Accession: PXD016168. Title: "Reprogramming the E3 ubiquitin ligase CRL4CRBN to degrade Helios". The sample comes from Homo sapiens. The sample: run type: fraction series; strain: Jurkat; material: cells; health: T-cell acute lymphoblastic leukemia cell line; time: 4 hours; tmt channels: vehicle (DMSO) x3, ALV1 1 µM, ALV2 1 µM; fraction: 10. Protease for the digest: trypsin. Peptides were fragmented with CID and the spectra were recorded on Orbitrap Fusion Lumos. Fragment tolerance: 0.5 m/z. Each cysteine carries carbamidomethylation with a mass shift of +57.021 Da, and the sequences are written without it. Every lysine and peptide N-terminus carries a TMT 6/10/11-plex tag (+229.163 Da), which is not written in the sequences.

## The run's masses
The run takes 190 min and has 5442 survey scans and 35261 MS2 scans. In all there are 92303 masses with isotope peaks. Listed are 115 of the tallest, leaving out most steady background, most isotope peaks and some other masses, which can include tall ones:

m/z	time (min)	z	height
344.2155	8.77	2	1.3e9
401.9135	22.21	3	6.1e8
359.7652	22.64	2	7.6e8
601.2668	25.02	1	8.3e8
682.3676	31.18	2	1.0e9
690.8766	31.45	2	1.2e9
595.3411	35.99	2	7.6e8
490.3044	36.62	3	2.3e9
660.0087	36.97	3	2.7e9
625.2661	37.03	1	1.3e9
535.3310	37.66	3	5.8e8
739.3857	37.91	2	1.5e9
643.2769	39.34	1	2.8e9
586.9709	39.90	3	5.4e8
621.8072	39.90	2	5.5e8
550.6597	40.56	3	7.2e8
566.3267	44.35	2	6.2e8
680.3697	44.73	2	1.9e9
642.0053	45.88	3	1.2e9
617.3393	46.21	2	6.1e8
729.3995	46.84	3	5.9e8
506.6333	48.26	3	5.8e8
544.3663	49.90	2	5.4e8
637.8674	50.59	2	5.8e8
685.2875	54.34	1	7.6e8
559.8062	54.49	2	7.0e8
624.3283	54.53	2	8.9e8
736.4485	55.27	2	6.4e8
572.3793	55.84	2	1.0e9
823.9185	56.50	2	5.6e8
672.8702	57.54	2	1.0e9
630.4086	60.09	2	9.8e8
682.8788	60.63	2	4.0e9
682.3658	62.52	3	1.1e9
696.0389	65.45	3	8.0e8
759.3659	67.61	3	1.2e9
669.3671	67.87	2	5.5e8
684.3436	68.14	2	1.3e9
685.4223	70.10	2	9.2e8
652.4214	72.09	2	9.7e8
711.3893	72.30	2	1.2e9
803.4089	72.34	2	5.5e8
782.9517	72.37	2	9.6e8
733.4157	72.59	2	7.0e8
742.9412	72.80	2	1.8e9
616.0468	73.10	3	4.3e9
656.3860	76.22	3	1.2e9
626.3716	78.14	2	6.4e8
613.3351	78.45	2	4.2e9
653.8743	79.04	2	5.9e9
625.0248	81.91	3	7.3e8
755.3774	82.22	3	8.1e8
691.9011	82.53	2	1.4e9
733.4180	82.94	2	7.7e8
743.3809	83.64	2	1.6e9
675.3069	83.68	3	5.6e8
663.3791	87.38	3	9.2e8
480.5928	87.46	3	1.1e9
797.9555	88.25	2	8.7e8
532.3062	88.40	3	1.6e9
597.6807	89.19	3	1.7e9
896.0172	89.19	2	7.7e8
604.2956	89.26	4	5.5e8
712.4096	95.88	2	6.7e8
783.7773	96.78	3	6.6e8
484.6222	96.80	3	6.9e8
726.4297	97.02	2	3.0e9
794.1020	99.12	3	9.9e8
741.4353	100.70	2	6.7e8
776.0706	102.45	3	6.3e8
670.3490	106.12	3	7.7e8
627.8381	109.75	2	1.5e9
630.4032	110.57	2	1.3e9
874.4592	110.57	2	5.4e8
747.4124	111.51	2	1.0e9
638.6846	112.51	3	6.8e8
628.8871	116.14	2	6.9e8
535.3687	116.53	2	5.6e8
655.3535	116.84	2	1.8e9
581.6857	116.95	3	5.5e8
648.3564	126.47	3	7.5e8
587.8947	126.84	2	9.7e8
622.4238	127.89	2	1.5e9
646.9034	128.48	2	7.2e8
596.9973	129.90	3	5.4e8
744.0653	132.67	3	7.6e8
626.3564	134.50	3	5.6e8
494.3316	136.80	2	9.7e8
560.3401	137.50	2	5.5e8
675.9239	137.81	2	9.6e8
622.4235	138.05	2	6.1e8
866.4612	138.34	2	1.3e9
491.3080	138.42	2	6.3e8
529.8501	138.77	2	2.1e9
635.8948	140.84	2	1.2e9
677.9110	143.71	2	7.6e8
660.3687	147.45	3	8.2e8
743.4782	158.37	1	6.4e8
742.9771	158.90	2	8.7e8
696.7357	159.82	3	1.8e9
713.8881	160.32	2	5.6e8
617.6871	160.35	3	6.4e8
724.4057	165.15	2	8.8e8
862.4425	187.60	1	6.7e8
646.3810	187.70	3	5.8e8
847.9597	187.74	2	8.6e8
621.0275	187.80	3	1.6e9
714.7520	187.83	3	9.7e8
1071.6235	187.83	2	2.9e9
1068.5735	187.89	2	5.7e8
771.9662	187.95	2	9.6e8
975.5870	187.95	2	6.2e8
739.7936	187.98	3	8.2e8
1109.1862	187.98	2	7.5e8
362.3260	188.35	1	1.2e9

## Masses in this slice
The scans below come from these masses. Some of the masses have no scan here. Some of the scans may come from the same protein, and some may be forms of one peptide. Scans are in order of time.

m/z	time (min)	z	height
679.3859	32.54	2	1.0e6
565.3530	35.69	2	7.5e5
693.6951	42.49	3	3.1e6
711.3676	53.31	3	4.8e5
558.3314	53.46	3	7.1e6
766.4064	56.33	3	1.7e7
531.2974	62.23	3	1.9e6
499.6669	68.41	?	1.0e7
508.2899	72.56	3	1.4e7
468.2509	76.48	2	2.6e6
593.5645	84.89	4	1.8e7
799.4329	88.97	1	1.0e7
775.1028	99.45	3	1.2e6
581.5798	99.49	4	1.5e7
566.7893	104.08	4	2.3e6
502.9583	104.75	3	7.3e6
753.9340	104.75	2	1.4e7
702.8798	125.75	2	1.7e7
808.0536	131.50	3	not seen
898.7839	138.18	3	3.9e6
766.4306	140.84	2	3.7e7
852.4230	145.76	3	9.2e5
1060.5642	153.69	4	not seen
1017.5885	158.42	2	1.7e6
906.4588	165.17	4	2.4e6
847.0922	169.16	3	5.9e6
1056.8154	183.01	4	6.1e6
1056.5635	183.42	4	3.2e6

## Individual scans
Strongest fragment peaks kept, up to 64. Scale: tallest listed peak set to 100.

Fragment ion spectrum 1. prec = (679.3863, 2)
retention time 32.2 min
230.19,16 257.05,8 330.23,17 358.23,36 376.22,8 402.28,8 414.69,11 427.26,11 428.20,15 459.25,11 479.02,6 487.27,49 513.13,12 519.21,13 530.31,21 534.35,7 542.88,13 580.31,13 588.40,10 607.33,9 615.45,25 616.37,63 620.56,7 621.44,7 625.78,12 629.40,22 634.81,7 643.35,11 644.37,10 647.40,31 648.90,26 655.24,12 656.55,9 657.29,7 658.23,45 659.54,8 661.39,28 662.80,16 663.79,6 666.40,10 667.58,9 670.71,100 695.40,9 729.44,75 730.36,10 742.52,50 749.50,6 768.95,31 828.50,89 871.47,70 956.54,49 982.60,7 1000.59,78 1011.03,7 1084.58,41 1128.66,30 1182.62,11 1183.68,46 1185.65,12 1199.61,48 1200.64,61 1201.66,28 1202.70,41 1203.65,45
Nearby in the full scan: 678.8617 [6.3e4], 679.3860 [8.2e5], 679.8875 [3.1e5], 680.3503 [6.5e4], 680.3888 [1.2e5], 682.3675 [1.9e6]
Proposed peptide: QEELVQQVR (confident)
Fragment ions: 330.23 is a1 | 358.23 is b1 | 402.28 is y3 | 459.25 is a2 | 487.27 is b2 | 530.31 is y4 | 588.40 is a3 | 616.37 is b3 | 629.40 is y5 | 670.71 is p-H2O++ | 729.44 is b4 | 730.36 is b4 13C | 742.52 is y6 | 828.50 is b5 | 871.47 is y7 | 956.54 is b6 | 982.60 is y8-H2O | 1000.59 is y8 | 1084.58 is b7 | 1183.68 is b8

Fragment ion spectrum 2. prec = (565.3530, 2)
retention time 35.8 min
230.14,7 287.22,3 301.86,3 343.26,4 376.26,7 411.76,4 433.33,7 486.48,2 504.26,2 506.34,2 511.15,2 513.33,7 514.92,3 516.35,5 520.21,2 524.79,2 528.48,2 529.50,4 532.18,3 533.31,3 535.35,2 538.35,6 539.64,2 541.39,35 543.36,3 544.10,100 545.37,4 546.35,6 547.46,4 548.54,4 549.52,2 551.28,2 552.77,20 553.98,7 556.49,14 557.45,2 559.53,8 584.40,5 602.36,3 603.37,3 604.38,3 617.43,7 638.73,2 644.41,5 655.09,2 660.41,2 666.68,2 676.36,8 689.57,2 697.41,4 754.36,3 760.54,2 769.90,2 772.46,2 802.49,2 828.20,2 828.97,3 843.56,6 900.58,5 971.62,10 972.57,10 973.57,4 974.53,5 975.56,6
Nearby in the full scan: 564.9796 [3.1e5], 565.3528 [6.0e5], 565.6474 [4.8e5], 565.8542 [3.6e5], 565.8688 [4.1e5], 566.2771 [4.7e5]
Proposed peptide: GPEALGK (probable)
Fragment ions: 287.22 is b1 | 376.26 is y1 | 433.33 is y2 | 513.33 is b3 | 546.35 is y3 | 556.49 is p-H2O++ | 584.40 is b4 | 617.43 is y4 | 697.41 is b5 | 754.36 is b6 | 843.56 is y6

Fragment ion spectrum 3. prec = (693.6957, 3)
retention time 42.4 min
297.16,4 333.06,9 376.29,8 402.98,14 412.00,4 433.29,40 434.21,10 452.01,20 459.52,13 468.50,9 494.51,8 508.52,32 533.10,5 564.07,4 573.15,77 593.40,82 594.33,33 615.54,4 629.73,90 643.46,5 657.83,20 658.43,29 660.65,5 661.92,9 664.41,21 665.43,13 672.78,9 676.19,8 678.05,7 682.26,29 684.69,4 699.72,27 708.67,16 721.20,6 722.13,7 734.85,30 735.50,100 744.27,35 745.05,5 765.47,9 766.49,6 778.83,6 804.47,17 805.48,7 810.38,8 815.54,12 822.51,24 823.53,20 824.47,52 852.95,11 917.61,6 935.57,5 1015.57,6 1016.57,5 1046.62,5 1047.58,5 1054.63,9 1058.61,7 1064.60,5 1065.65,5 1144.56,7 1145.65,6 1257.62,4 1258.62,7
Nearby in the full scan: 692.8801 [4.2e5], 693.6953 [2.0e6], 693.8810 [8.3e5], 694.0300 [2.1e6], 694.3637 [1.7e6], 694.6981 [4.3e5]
Proposed peptide: HYSGNNIELGTACGK (confident)
Fragment ions: 333.06 is y4++ | 376.29 is y1 | 412.00 is y6++ | 433.29 is y2 | 434.21 is y2 13C | 452.01 is b6++ | 459.52 is y7-H2O++ | 468.50 is y7++ | 508.52 is b7++ | 533.10 is y8++ | 573.15 is b8++ | 593.40 is y3 | 594.33 is y3 13C | 629.73 is b9++ | 657.83 is b10++ | 664.41 is y4 | 708.67 is b11++ | 734.85 is b12-H2O++ | 744.27 is b12++ | 765.47 is y5 | 766.49 is y5 13C | 804.47 is y6-H2O | 822.51 is y6 | 917.61 is y7-H2O | 935.57 is y7 | 1015.57 is b7 | 1016.57 is b7 13C | 1046.62 is y8-H2O | 1047.58 is y8-NH3 | 1064.60 is y8 | 1144.56 is b8 | 1145.65 is b8 13C | 1257.62 is b9

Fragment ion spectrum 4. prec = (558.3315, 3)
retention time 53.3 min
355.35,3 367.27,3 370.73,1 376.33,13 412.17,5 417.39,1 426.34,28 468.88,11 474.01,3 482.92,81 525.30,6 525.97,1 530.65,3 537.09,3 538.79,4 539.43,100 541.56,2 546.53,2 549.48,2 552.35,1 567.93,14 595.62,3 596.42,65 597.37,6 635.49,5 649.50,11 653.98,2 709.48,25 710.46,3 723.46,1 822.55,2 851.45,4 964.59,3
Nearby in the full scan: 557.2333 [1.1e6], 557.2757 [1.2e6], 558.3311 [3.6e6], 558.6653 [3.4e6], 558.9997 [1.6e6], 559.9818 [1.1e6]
Proposed peptide: HPTTGQILGYK (confident)
Fragment ions: 355.35 is y4++ | 367.27 is b1 | 376.33 is y1 | 426.34 is b6++ | 474.01 is b7-H2O++ | 482.92 is b7++ | 539.43 is y2 | 567.93 is b9++ | 596.42 is y3 | 597.37 is y3 13C | 649.50 is b10++ | 653.98 is y10++ | 709.48 is y4 | 710.46 is y4 13C | 723.46 is b5 | 822.55 is y5 | 851.45 is b6 | 964.59 is b7

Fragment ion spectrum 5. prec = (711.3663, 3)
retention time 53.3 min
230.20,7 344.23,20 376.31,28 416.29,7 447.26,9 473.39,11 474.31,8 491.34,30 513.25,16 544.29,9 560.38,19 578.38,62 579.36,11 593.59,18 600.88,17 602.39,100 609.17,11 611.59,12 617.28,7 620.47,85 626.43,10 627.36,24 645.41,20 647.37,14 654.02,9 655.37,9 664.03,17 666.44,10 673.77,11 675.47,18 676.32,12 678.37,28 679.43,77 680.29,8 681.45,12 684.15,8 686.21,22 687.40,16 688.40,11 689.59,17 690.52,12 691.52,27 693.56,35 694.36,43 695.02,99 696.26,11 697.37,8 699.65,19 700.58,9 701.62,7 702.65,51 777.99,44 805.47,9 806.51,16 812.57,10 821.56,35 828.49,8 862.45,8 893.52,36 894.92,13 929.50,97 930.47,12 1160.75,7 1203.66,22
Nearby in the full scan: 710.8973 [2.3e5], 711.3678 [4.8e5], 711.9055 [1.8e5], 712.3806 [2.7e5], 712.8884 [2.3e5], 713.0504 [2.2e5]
Proposed peptide: NPGESSQPNVSDLSDK (confident)
Fragment ions: 344.23 is b1 | 376.31 is y1 | 447.26 is y6++ | 491.34 is y2 | 560.38 is y3-H2O | 578.38 is y3 | 579.36 is y3 13C | 602.39 is y9++ | 611.59 is b10-H2O++ | 620.47 is b10++ | 627.36 is b4 | 664.03 is b11++ | 666.44 is y10++ | 691.52 is y4 | 777.99 is b13++ | 806.51 is y5 | 812.57 is b14-H2O++ | 821.56 is b14++ | 893.52 is y6 | 894.92 is y15++ | 929.50 is b7 | 930.47 is b7 13C | 1203.66 is y9

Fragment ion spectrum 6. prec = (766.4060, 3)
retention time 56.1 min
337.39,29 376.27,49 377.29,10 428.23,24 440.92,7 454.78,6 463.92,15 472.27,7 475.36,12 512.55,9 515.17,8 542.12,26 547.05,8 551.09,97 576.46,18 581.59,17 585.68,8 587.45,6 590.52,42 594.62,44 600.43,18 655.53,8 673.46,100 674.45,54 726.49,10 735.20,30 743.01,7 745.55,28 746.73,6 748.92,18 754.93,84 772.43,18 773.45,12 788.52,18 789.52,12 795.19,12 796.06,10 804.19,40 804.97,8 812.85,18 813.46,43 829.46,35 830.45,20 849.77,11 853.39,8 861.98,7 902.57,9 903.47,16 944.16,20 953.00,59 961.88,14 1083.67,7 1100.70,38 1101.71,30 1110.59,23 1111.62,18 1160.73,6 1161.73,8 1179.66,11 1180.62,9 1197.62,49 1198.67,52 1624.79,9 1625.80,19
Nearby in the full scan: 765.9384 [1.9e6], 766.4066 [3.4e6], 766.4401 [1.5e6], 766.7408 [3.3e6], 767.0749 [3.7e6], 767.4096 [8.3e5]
Proposed peptide: ELQGDGPPSSPTNDPTVK (confident)
Fragment ions: 337.39 is y4++ | 376.27 is y1 | 377.29 is y1 13C | 463.92 is b7++ | 472.27 is b2 | 475.36 is y2 | 547.05 is b9-H2O++ | 551.09 is y8++ | 576.46 is y3 | 590.52 is b10-H2O++ | 594.62 is y9++ | 600.43 is b3 | 655.53 is y4-H2O | 673.46 is y4 | 674.45 is y4 13C | 735.20 is y12++ | 772.43 is b5 | 773.45 is b5 13C | 788.52 is y5 | 804.19 is b14-H2O++ | 812.85 is b14++ | 829.46 is b6 | 830.45 is b6 13C | 849.77 is y15++ | 902.57 is y6 | 1083.67 is y8-NH3 | 1100.70 is y8 | 1101.71 is y8 13C | 1110.59 is b9 | 1111.62 is b9 13C | 1179.66 is b10-H2O | 1180.62 is b10-H2O 13C | 1197.62 is b10 | 1624.79 is b14

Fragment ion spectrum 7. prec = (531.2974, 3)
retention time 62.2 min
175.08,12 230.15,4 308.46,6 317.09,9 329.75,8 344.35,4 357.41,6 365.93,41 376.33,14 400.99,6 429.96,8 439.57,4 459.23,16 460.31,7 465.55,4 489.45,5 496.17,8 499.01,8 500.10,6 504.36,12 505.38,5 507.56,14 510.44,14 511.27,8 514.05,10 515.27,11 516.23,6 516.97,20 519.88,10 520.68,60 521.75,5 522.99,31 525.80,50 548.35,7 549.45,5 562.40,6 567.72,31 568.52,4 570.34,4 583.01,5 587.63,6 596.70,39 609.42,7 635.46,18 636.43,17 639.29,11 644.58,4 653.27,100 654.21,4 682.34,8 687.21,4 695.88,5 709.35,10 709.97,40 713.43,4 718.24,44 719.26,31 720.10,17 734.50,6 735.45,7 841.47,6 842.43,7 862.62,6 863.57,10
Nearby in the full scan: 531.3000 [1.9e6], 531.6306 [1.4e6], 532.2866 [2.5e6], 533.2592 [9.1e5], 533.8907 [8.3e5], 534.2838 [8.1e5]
Proposed peptide: NDRDQVSFLIR (confident)
Fragment ions: 175.08 is y1 | 344.35 is b1 | 365.93 is b4++ | 429.96 is b5++ | 459.23 is b2 | 489.45 is y8++ | 514.05 is b7-H2O++ | 522.99 is b7++ | 548.35 is y4 | 567.72 is y9++ | 596.70 is b8++ | 635.46 is y5 | 653.27 is b9++ | 709.35 is b10++ | 713.43 is b4-NH3 | 734.50 is y6 | 862.62 is y7

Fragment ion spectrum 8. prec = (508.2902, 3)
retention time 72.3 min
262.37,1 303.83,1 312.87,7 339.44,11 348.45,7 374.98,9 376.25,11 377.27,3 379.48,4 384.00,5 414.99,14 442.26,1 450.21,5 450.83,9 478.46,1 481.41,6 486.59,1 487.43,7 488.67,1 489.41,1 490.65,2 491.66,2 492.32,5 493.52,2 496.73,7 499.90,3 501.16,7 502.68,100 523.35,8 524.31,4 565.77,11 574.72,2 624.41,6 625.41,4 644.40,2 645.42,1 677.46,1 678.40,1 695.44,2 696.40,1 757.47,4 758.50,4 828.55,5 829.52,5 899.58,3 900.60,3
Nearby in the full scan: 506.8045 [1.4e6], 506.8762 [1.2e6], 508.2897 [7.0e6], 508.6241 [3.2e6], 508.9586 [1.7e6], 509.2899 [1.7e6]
Proposed peptide: GDEILAATM(ox)K (confident)
Fragment ions: 312.87 is y3++ | 374.98 is y5-H2O++ | 376.25 is y1 | 377.27 is y1 13C | 379.48 is b5++ | 384.00 is y5++ | 414.99 is b6++ | 450.21 is b7++ | 502.68 is p-H2O+++ | 523.35 is y2 | 565.77 is b9-H2O++ or b9-NH3++ | 624.41 is y3 | 644.40 is b4 | 757.47 is b5 | 828.55 is b6 | 899.58 is b7

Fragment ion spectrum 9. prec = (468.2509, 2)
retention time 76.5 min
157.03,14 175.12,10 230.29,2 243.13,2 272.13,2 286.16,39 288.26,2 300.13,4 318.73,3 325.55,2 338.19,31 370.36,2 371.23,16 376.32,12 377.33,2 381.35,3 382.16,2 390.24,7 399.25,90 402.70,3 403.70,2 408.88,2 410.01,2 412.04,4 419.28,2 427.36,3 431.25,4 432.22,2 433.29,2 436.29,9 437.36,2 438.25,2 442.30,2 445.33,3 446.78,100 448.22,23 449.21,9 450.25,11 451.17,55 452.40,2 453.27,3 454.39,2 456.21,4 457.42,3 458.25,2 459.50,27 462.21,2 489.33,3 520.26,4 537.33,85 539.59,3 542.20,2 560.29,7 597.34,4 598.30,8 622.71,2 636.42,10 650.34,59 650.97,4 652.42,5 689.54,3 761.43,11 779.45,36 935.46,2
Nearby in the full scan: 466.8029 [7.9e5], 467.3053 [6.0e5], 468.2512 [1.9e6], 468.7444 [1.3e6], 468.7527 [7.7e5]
Proposed peptide: unidentified

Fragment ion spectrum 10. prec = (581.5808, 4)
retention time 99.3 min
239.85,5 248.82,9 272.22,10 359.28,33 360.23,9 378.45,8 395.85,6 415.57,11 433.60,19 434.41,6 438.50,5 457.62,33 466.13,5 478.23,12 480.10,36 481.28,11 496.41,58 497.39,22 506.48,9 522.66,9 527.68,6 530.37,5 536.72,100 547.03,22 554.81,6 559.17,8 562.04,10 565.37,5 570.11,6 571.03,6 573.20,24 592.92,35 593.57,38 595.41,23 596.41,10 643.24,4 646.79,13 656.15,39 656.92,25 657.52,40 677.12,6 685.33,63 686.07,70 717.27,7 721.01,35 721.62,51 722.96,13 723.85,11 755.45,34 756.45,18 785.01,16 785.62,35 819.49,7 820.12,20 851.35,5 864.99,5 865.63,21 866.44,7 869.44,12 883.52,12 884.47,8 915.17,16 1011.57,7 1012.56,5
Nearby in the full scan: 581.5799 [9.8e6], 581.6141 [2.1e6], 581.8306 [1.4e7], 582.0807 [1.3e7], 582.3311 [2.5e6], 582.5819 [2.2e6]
Proposed peptide: KLEELIQGAQCVHSPR (confident)
Fragment ions: 248.82 is y4++ | 272.22 is y2 | 359.28 is y3 | 360.23 is y3 13C | 378.45 is y6++ | 415.57 is b3++ | 480.10 is b4++ | 496.41 is y4 | 497.39 is y4 13C | 506.48 is y9++ | 536.72 is b5++ | 592.92 is b6++ | 595.41 is y5 | 596.41 is y5 13C | 656.15 is b13+++ | 721.01 is b9++ | 755.45 is y6 | 756.45 is y6 13C | 785.01 is b10++ | 864.99 is b11++ | 883.52 is y7 | 884.47 is y7 13C | 1011.57 is y9 | 1012.56 is y9 13C

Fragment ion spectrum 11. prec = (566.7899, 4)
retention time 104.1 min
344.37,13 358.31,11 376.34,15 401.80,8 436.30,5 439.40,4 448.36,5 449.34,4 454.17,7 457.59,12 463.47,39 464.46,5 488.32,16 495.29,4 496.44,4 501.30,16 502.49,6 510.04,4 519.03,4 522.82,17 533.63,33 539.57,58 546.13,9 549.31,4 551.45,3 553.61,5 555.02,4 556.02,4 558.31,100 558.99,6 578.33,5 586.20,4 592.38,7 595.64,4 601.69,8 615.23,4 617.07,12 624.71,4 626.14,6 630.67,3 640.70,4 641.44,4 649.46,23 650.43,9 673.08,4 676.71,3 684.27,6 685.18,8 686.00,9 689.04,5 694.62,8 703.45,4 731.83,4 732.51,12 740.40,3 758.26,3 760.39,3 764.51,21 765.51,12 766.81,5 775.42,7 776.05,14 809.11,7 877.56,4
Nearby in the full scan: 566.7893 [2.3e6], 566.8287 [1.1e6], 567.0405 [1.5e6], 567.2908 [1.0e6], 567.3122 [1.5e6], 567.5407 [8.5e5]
Proposed peptide: CMGHSSFITHLDWSK (confident)
Fragment ions: 358.31 is b4++ or y1-H2O | 376.34 is y1 | 401.80 is b5++ | 463.47 is y2 | 464.46 is y2 13C | 501.30 is b11+++ | 539.57 is b12+++ | 558.31 is y7++ | 578.33 is b3 | 601.69 is b13+++ | 617.07 is b9-H2O++ | 649.46 is y3 | 650.43 is y3 13C | 694.62 is b10++ | 764.51 is y4 | 765.51 is y4 13C | 877.56 is y5

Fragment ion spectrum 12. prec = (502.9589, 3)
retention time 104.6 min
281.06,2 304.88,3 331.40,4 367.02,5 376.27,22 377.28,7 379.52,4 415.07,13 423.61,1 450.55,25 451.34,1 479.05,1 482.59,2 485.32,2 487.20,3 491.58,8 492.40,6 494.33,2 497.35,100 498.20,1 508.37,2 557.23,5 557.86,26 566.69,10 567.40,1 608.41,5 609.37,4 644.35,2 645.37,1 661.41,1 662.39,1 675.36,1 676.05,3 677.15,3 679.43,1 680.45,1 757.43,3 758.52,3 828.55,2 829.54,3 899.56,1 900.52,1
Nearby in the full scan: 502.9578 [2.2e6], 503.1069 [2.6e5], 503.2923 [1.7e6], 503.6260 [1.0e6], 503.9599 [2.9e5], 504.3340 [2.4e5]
Compared with scan 8, this peptide measures about 15.99 Da lighter. Shared peaks include scan 8's b4, b5, b6++, b7++ and y1. Shifted by that mass, divided by the ion's charge: that scan's y3 to 608.41, y3++ to 304.88.
Proposed peptide: GDEILAATMK (confident)
Fragment ions: 304.88 is y3++ | 376.27 is y1 | 377.28 is y1 13C | 415.07 is b6++ | 450.55 is b7++ | 497.35 is p-H2O+++ | 566.69 is b9++ | 608.41 is y3 | 644.35 is b4 | 757.43 is b5

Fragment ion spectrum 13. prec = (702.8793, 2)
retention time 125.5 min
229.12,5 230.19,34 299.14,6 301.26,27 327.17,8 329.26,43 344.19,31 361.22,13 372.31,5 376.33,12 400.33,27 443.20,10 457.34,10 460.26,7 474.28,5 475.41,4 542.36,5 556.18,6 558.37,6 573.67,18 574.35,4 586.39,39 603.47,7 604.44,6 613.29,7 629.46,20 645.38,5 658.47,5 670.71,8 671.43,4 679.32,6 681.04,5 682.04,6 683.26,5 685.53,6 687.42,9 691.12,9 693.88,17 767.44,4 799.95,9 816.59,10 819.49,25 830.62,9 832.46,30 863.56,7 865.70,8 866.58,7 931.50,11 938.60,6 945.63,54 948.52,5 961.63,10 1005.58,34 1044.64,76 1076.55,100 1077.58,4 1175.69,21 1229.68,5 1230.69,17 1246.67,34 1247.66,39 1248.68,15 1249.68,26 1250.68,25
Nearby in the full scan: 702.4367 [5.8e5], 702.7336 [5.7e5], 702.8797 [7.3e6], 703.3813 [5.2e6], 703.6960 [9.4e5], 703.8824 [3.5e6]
Proposed peptide: VAGEDMLVWR (confident)
Fragment ions: 301.26 is a1 | 329.26 is b1 | 344.19 is y2-NH3 | 361.22 is y2 | 372.31 is a2 | 400.33 is b2 | 443.20 is y3-NH3 | 457.34 is b3 | 460.26 is y3 | 558.37 is a4 | 586.39 is b4 | 687.42 is y5-NH3 | 693.88 is p-H2O++ | 819.49 is y6 | 832.46 is b6 | 931.50 is y7-NH3 | 945.63 is b7 | 948.52 is y7 | 1005.58 is y8 | 1044.64 is b8 | 1076.55 is y9 | 1077.58 is y9 13C | 1230.69 is b9

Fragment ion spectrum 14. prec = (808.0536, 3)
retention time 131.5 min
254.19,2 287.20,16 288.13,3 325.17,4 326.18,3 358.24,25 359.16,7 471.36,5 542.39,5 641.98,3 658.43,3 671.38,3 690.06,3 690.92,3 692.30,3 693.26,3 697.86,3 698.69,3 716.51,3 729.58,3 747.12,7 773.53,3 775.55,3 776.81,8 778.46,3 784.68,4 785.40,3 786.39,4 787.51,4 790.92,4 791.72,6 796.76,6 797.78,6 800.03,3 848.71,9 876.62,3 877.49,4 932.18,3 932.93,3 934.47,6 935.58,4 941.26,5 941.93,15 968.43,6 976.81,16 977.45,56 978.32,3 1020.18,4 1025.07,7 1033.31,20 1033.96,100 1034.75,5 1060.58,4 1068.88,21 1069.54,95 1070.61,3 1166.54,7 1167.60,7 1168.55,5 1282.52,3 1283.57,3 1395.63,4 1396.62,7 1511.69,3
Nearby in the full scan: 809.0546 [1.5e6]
Proposed peptide: not identified

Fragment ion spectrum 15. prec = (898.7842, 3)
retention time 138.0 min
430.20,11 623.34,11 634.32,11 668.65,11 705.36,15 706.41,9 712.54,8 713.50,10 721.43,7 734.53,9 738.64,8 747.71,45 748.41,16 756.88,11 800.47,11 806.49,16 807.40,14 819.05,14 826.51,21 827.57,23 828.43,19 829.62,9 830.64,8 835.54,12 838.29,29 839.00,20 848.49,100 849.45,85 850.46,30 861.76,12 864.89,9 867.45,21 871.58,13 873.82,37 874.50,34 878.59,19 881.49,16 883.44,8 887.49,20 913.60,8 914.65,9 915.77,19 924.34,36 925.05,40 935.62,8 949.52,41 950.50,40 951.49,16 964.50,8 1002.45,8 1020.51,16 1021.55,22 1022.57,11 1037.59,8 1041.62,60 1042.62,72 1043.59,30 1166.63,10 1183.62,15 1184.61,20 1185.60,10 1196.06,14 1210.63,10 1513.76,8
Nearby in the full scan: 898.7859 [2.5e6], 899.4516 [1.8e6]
Proposed peptide: AEPWLSQPASGSAYATPGAYGDIR (probable)
Fragment ions: 430.20 is b2 | 623.34 is y5 | 713.50 is b4 | 734.53 is y15-H2O++ or y7-NH3 | 747.71 is b13-H2O++ | 756.88 is b13++ | 826.51 is b5 | 827.57 is y17++ | 838.29 is b14++ | 848.49 is y8 | 873.82 is b15++ | 913.60 is b6 | 924.34 is b16++ | 949.52 is y9 | 1002.45 is y10-H2O | 1020.51 is y10 | 1041.62 is b7 | 1166.63 is y11-NH3 | 1183.62 is y11

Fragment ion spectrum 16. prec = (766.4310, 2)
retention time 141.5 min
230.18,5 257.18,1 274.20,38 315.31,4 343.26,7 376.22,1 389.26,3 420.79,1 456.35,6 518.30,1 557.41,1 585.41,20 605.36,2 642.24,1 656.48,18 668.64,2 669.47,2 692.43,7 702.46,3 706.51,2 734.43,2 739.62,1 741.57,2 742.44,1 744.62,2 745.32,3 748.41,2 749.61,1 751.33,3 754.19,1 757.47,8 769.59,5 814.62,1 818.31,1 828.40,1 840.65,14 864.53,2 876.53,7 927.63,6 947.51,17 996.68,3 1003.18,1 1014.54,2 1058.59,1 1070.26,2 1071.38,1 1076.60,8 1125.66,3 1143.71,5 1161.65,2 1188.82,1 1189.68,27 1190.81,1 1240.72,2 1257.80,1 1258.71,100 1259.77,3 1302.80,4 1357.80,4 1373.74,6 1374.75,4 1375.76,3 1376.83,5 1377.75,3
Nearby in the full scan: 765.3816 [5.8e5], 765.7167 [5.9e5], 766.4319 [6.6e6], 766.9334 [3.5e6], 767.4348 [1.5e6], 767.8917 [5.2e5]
Proposed peptide: ILEALASSEDVR (confident)
Fragment ions: 274.20 is y2 | 315.31 is a1 | 343.26 is b1 | 389.26 is y3 | 456.35 is b2 | 518.30 is y4 | 585.41 is b3 | 605.36 is y5 | 656.48 is b4 | 692.43 is y6 | 745.32 is y7-H2O | 757.47 is p-H2O++ | 769.59 is b5 | 840.65 is b6 | 876.53 is y8 | 927.63 is b7 | 947.51 is y9 | 996.68 is b8-H2O | 1014.54 is b8 | 1076.60 is y10 | 1125.66 is b9-H2O | 1143.71 is b9 | 1189.68 is y11 | 1190.81 is y11 13C | 1240.72 is b10-H2O | 1258.71 is b10 | 1259.77 is b10 13C | 1357.80 is b11

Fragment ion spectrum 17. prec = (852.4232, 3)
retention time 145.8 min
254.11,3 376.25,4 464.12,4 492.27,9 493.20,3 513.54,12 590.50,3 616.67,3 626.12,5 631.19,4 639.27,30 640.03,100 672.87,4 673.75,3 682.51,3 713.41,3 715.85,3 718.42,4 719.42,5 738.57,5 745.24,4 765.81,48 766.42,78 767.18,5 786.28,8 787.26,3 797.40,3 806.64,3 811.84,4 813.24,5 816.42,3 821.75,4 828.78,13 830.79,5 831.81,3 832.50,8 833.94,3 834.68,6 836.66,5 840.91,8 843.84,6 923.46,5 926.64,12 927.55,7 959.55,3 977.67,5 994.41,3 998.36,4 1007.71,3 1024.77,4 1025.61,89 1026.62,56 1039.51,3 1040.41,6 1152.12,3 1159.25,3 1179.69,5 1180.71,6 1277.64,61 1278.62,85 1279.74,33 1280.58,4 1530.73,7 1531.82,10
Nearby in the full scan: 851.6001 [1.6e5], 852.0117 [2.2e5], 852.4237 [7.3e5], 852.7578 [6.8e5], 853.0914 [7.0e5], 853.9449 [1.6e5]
Proposed peptide: IPLEDEVPGVPGEM(ox)EPEPGYR (confident)
Fragment ions: 492.27 is y4 | 493.20 is y4 13C | 513.54 is b7++ | 639.27 is y11++ | 640.03 is b10++ | 682.51 is b4 | 718.42 is y6 | 765.81 is y14++ | 797.40 is b5 | 926.64 is b6 | 927.55 is b6 13C | 994.41 is y8 | 1025.61 is b7 | 1026.62 is b7 13C | 1179.69 is b9 | 1277.64 is y11 | 1278.62 is b10 | 1279.74 is b10 13C | 1530.73 is y14

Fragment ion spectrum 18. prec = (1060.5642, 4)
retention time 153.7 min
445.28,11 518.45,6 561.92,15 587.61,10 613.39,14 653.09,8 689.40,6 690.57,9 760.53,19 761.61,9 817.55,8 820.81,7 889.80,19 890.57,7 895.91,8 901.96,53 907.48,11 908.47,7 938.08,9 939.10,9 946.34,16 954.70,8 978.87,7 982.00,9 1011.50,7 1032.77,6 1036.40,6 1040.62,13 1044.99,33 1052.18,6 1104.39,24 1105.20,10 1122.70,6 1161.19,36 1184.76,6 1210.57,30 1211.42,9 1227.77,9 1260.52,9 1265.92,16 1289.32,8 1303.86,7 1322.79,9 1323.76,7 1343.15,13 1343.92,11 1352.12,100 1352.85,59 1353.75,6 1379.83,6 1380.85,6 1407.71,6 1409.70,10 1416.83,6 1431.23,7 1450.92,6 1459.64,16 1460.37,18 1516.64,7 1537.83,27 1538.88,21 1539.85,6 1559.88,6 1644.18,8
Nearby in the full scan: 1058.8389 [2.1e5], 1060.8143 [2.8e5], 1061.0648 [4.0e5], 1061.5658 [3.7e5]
Proposed peptide: SQPAFM(ox)QSSLSQPSVVLSGTAIHNFPTVQHQELAK (confident)
Fragment ions: 445.28 is b2 | 561.92 is b8++ | 613.39 is b4 | 689.40 is y4 | 690.57 is y10++ | 760.53 is b5 | 761.61 is b5 13C | 817.55 is y5 | 889.80 is y13++ | 901.96 is y23+++ | 907.48 is b6 | 908.47 is b6 13C | 946.34 is y14++ | 954.70 is y6 | 1104.39 is y18++ | 1122.70 is b8 | 1210.57 is y20++ | 1265.92 is y33+++ | 1322.79 is b10 | 1323.76 is b10 13C | 1352.12 is y23++ | 1379.83 is y10 | 1380.85 is y10 13C | 1409.70 is b11 | 1431.23 is b25++ | 1459.64 is y25++ | 1537.83 is b12 | 1538.88 is b12 13C

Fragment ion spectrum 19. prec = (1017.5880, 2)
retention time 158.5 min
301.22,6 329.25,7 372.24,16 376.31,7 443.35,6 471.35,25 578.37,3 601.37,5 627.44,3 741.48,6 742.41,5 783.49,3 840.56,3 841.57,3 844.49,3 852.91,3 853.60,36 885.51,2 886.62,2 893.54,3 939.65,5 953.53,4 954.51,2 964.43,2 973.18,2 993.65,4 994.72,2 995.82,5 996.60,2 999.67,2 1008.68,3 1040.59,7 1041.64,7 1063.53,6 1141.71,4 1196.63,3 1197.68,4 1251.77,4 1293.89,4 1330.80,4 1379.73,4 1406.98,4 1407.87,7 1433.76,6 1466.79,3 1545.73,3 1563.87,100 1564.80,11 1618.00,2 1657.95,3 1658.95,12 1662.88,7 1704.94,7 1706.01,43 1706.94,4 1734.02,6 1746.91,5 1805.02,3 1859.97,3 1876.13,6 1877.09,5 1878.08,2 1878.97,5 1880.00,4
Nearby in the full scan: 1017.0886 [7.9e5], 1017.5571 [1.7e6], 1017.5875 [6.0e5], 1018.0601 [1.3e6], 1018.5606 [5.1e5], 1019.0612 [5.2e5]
Proposed peptide: VPGGSPLGVSLVYSDK picked at isotope +1 (probable)
Fragment ions: 301.22 is a1 | 329.25 is b1 | 376.31 is y1 | 578.37 is y3 | 627.44 is b5 | 741.48 is y4 | 840.56 is y5 | 953.53 is y6 | 954.51 is y6 13C | 993.65 is b9 | 994.72 is b9 13C | 1040.59 is y7 | 1196.63 is y9 | 1657.95 is b15 | 1704.94 is y15

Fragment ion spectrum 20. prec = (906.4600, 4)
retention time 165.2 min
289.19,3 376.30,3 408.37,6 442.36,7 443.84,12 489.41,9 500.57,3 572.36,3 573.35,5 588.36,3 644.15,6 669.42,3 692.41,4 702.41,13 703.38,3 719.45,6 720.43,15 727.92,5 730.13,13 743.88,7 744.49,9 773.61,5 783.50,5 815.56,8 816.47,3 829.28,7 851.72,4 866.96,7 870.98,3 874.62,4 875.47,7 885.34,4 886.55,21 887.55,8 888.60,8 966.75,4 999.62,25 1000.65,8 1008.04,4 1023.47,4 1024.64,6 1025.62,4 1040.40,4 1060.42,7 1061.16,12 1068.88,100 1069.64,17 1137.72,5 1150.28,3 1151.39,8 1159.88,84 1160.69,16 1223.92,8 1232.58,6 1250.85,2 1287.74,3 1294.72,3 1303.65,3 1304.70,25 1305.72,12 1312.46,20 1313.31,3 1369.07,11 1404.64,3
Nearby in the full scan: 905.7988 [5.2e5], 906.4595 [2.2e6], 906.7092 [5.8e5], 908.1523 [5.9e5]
Proposed peptide: unknown

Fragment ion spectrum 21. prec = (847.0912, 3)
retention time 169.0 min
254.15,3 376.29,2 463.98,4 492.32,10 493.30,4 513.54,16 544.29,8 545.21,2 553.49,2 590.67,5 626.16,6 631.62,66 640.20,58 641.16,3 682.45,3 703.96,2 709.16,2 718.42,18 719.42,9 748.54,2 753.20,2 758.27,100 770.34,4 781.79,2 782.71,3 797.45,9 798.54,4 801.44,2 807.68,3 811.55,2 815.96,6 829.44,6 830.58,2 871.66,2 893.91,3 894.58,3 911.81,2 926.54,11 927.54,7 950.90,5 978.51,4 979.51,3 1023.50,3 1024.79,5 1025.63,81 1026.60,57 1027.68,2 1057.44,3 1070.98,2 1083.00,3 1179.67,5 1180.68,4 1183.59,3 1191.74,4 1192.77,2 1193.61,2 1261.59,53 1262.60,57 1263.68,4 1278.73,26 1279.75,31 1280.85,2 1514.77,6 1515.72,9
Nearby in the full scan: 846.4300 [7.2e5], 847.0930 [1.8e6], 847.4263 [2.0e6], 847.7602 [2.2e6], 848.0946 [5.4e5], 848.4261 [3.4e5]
Relative to scan 17, the neutral mass is about 16.00 Da lighter. Recurring here: that scan's b6, b7, b7++, b9, b10, b10++, y4 and y6. Shifted by that mass, divided by the ion's charge: scan 17's y8 to 978.51, y11 to 1261.59, y11++ to 631.62, y14 to 1514.77, y14++ to 758.27.
Proposed peptide: IPLEDEVPGVPGEMEPEPGYR (confident)
Fragment ions: 492.32 is y4 | 493.30 is y4 13C | 513.54 is b7++ | 553.49 is b3 | 631.62 is y11++ | 640.20 is b10++ | 682.45 is b4 | 718.42 is y6 | 719.42 is y6 13C | 758.27 is y14++ | 797.45 is b5 | 807.68 is y15++ | 829.44 is y7-H2O | 830.58 is y7-H2O 13C | 926.54 is b6 | 927.54 is b6 13C | 978.51 is y8 | 979.51 is y8 13C | 1024.79 is b17++ | 1025.63 is b7 | 1026.60 is b7 13C | 1179.67 is b9 | 1180.68 is b9 13C | 1261.59 is y11 | 1278.73 is b10 | 1514.77 is y14

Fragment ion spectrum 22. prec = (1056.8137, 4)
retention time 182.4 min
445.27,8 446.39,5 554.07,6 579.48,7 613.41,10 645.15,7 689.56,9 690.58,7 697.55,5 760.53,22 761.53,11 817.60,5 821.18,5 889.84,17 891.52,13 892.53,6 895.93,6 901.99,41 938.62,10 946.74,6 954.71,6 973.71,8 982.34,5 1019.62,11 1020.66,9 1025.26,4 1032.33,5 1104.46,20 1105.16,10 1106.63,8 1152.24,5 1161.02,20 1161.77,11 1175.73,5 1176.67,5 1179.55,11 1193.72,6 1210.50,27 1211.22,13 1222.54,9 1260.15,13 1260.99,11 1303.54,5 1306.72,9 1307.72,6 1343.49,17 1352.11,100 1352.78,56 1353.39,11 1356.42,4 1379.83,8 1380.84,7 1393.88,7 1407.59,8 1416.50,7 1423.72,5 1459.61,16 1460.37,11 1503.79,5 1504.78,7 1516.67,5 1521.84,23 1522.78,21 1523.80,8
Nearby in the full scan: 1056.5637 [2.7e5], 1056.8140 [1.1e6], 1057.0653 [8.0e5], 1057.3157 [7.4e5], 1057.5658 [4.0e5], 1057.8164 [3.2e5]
Compared with scan 18, the neutral mass is about 15.00 Da lighter. Shared peaks include scan 18's y4, y5, y6, y10, y14++, y18++, y23++ and y23+++.
Proposed peptide: SQPAFMQSSLSQPSVVLSGTAIHN(deam)FPTVQHQELAK (likely) or SQPAFMQSSLSQPSVVLSGTAIHNFPTVQ(deam)HQELAK (unlikely)
Fragment ions, taking the likeliest candidate: 445.27 is b2 | 613.41 is b4 | 689.56 is y4 | 760.53 is b5 | 761.53 is b5 13C | 817.60 is y5 | 891.52 is b6 | 892.53 is b6 13C | 901.99 is y23+++ | 946.74 is y14++ | 954.71 is y6 | 973.71 is y25+++ | 982.34 is y15++ | 1019.62 is b7 | 1104.46 is y18++ | 1106.63 is b8 | 1152.24 is y19-H2O++ | 1161.02 is y19++ | 1175.73 is b9-H2O | 1176.67 is b9-NH3 | 1179.55 is b31+++ | 1193.72 is b9 | 1222.54 is b32+++ or y32-H2O+++ | 1260.15 is y21++ or b33+++ | 1306.72 is b10 | 1307.72 is b10 13C | 1343.49 is y23-H2O++ | 1352.11 is y23++ | 1379.83 is y10 | 1380.84 is y10 13C | 1393.88 is b11 | 1416.50 is y24++ | 1503.79 is b12-H2O | 1504.78 is b12-NH3 | 1516.67 is y26++ | 1521.84 is b12 | 1522.78 is b12 13C

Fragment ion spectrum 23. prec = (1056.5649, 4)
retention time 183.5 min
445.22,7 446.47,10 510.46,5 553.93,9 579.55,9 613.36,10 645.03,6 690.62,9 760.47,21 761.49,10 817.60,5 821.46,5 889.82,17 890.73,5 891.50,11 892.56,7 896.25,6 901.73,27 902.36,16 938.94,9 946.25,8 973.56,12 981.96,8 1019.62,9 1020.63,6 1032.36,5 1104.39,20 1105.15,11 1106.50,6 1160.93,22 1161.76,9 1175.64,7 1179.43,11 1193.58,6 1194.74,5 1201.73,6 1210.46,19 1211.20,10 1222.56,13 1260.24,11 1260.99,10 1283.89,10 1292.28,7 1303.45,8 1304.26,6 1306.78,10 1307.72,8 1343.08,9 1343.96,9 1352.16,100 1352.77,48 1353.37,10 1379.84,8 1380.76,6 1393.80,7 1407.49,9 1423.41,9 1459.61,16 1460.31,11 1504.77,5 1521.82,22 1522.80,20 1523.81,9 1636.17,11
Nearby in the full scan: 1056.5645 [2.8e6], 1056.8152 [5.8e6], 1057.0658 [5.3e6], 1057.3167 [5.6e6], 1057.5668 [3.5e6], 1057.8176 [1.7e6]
Compared with scan 18, the neutral mass is about 16.00 Da lighter. Shared peaks include scan 18's y10++, y13++, y14++, y18++, y20++, y23++, y23+++ and y25++. Moved by the same mass, divided by the ion's charge: scan 18's b6 to 891.50, b8 to 1106.50, b8++ to 553.93, b10 to 1306.78, b11 to 1393.80.
Proposed peptide: SQPAFMQSSLSQPSVVLSGTAIHNFPTVQHQELAK (confident)
Fragment ions: 445.22 is b2 | 446.47 is b6++ | 553.93 is b8++ | 613.36 is b4 | 690.62 is y10++ | 760.47 is b5 | 761.49 is b5 13C | 817.60 is y5 | 889.82 is y13++ | 891.50 is b6 | 892.56 is b6 13C | 901.73 is y23+++ | 946.25 is y14++ | 973.56 is y25+++ | 1019.62 is b7 | 1020.63 is b7 13C | 1032.36 is y16++ | 1104.39 is y18++ | 1106.50 is b8 | 1160.93 is y19++ | 1175.64 is b9-H2O | 1193.58 is b9 | 1194.74 is b9 13C | 1210.46 is y20++ | 1292.28 is b23++ | 1303.45 is y22++ | 1306.78 is b10 | 1307.72 is b10 13C | 1352.16 is y23++ | 1379.84 is y10 | 1380.76 is y10 13C | 1393.80 is b11 | 1459.61 is y25++ | 1504.77 is b12-NH3 | 1521.82 is b12 or b27++

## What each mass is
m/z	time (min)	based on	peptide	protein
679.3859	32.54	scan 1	QEELVQQVR	MBD3
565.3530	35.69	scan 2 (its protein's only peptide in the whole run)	GPEALGK	PIK3C2A (rests on one peptide)
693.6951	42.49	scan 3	HYSGNNIELGTACGK	RPL30
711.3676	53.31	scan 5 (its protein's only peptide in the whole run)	NPGESSQPNVSDLSDK	TET2 (rests on one peptide)
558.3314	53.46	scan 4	HPTTGQILGYK	SKIC2
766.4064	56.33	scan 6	ELQGDGPPSSPTNDPTVK	CHD3
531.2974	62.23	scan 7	NDRDQVSFLIR	RECQL5
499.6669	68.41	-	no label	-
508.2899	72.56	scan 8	GDEILAATM(ox)K	PPIL2
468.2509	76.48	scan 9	no label	-
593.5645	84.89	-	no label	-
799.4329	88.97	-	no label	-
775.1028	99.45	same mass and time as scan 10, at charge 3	KLEELIQGAQCVHSPR	SKIC2
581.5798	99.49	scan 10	KLEELIQGAQCVHSPR	SKIC2
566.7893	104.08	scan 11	CMGHSSFITHLDWSK	EML3
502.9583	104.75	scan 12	GDEILAATMK	PPIL2
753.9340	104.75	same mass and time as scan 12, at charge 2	GDEILAATMK	PPIL2
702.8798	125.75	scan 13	VAGEDMLVWR	LEMD2
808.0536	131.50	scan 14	no label	-
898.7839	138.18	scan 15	AEPWLSQPASGSAYATPGAYGDIR	LEMD2
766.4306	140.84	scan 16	ILEALASSEDVR	LNPEP
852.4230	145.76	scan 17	IPLEDEVPGVPGEM(ox)EPEPGYR	CHD3
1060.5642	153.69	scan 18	SQPAFM(ox)QSSLSQPSVVLSGTAIHNFPTVQHQELAK	PRRC2C
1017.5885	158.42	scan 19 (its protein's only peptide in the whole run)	VPGGSPLGVSLVYSDK picked at isotope +1	CIC (rests on one peptide)
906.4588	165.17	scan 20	no label	-
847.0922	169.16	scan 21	IPLEDEVPGVPGEMEPEPGYR	CHD3
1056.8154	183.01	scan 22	SQPAFMQSSLSQPSVVLSGTAIHN(deam)FPTVQHQELAK (site uncertain)	PRRC2C
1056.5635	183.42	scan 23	SQPAFMQSSLSQPSVVLSGTAIHNFPTVQHQELAK	PRRC2C

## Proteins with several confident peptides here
- Scans 4 and 10: 2 peptides of Superkiller complex protein 2 (SKIC2, Q15477). These scans cover residues 107-117 and 1004-1019 of its 1246 residues.
- Scans 6, 17 and 21: 2 peptides of Chromodomain-helicase-DNA-binding protein 3 (CHD3, Q12873). These scans cover residues 704-721 and 1615-1635 of its 2000 residues.
- Scans 13 and 15: 2 peptides of LEM domain-containing protein 2 (LEMD2, Q8NC56). These scans cover residues 85-108 and 482-491 of its 503 residues.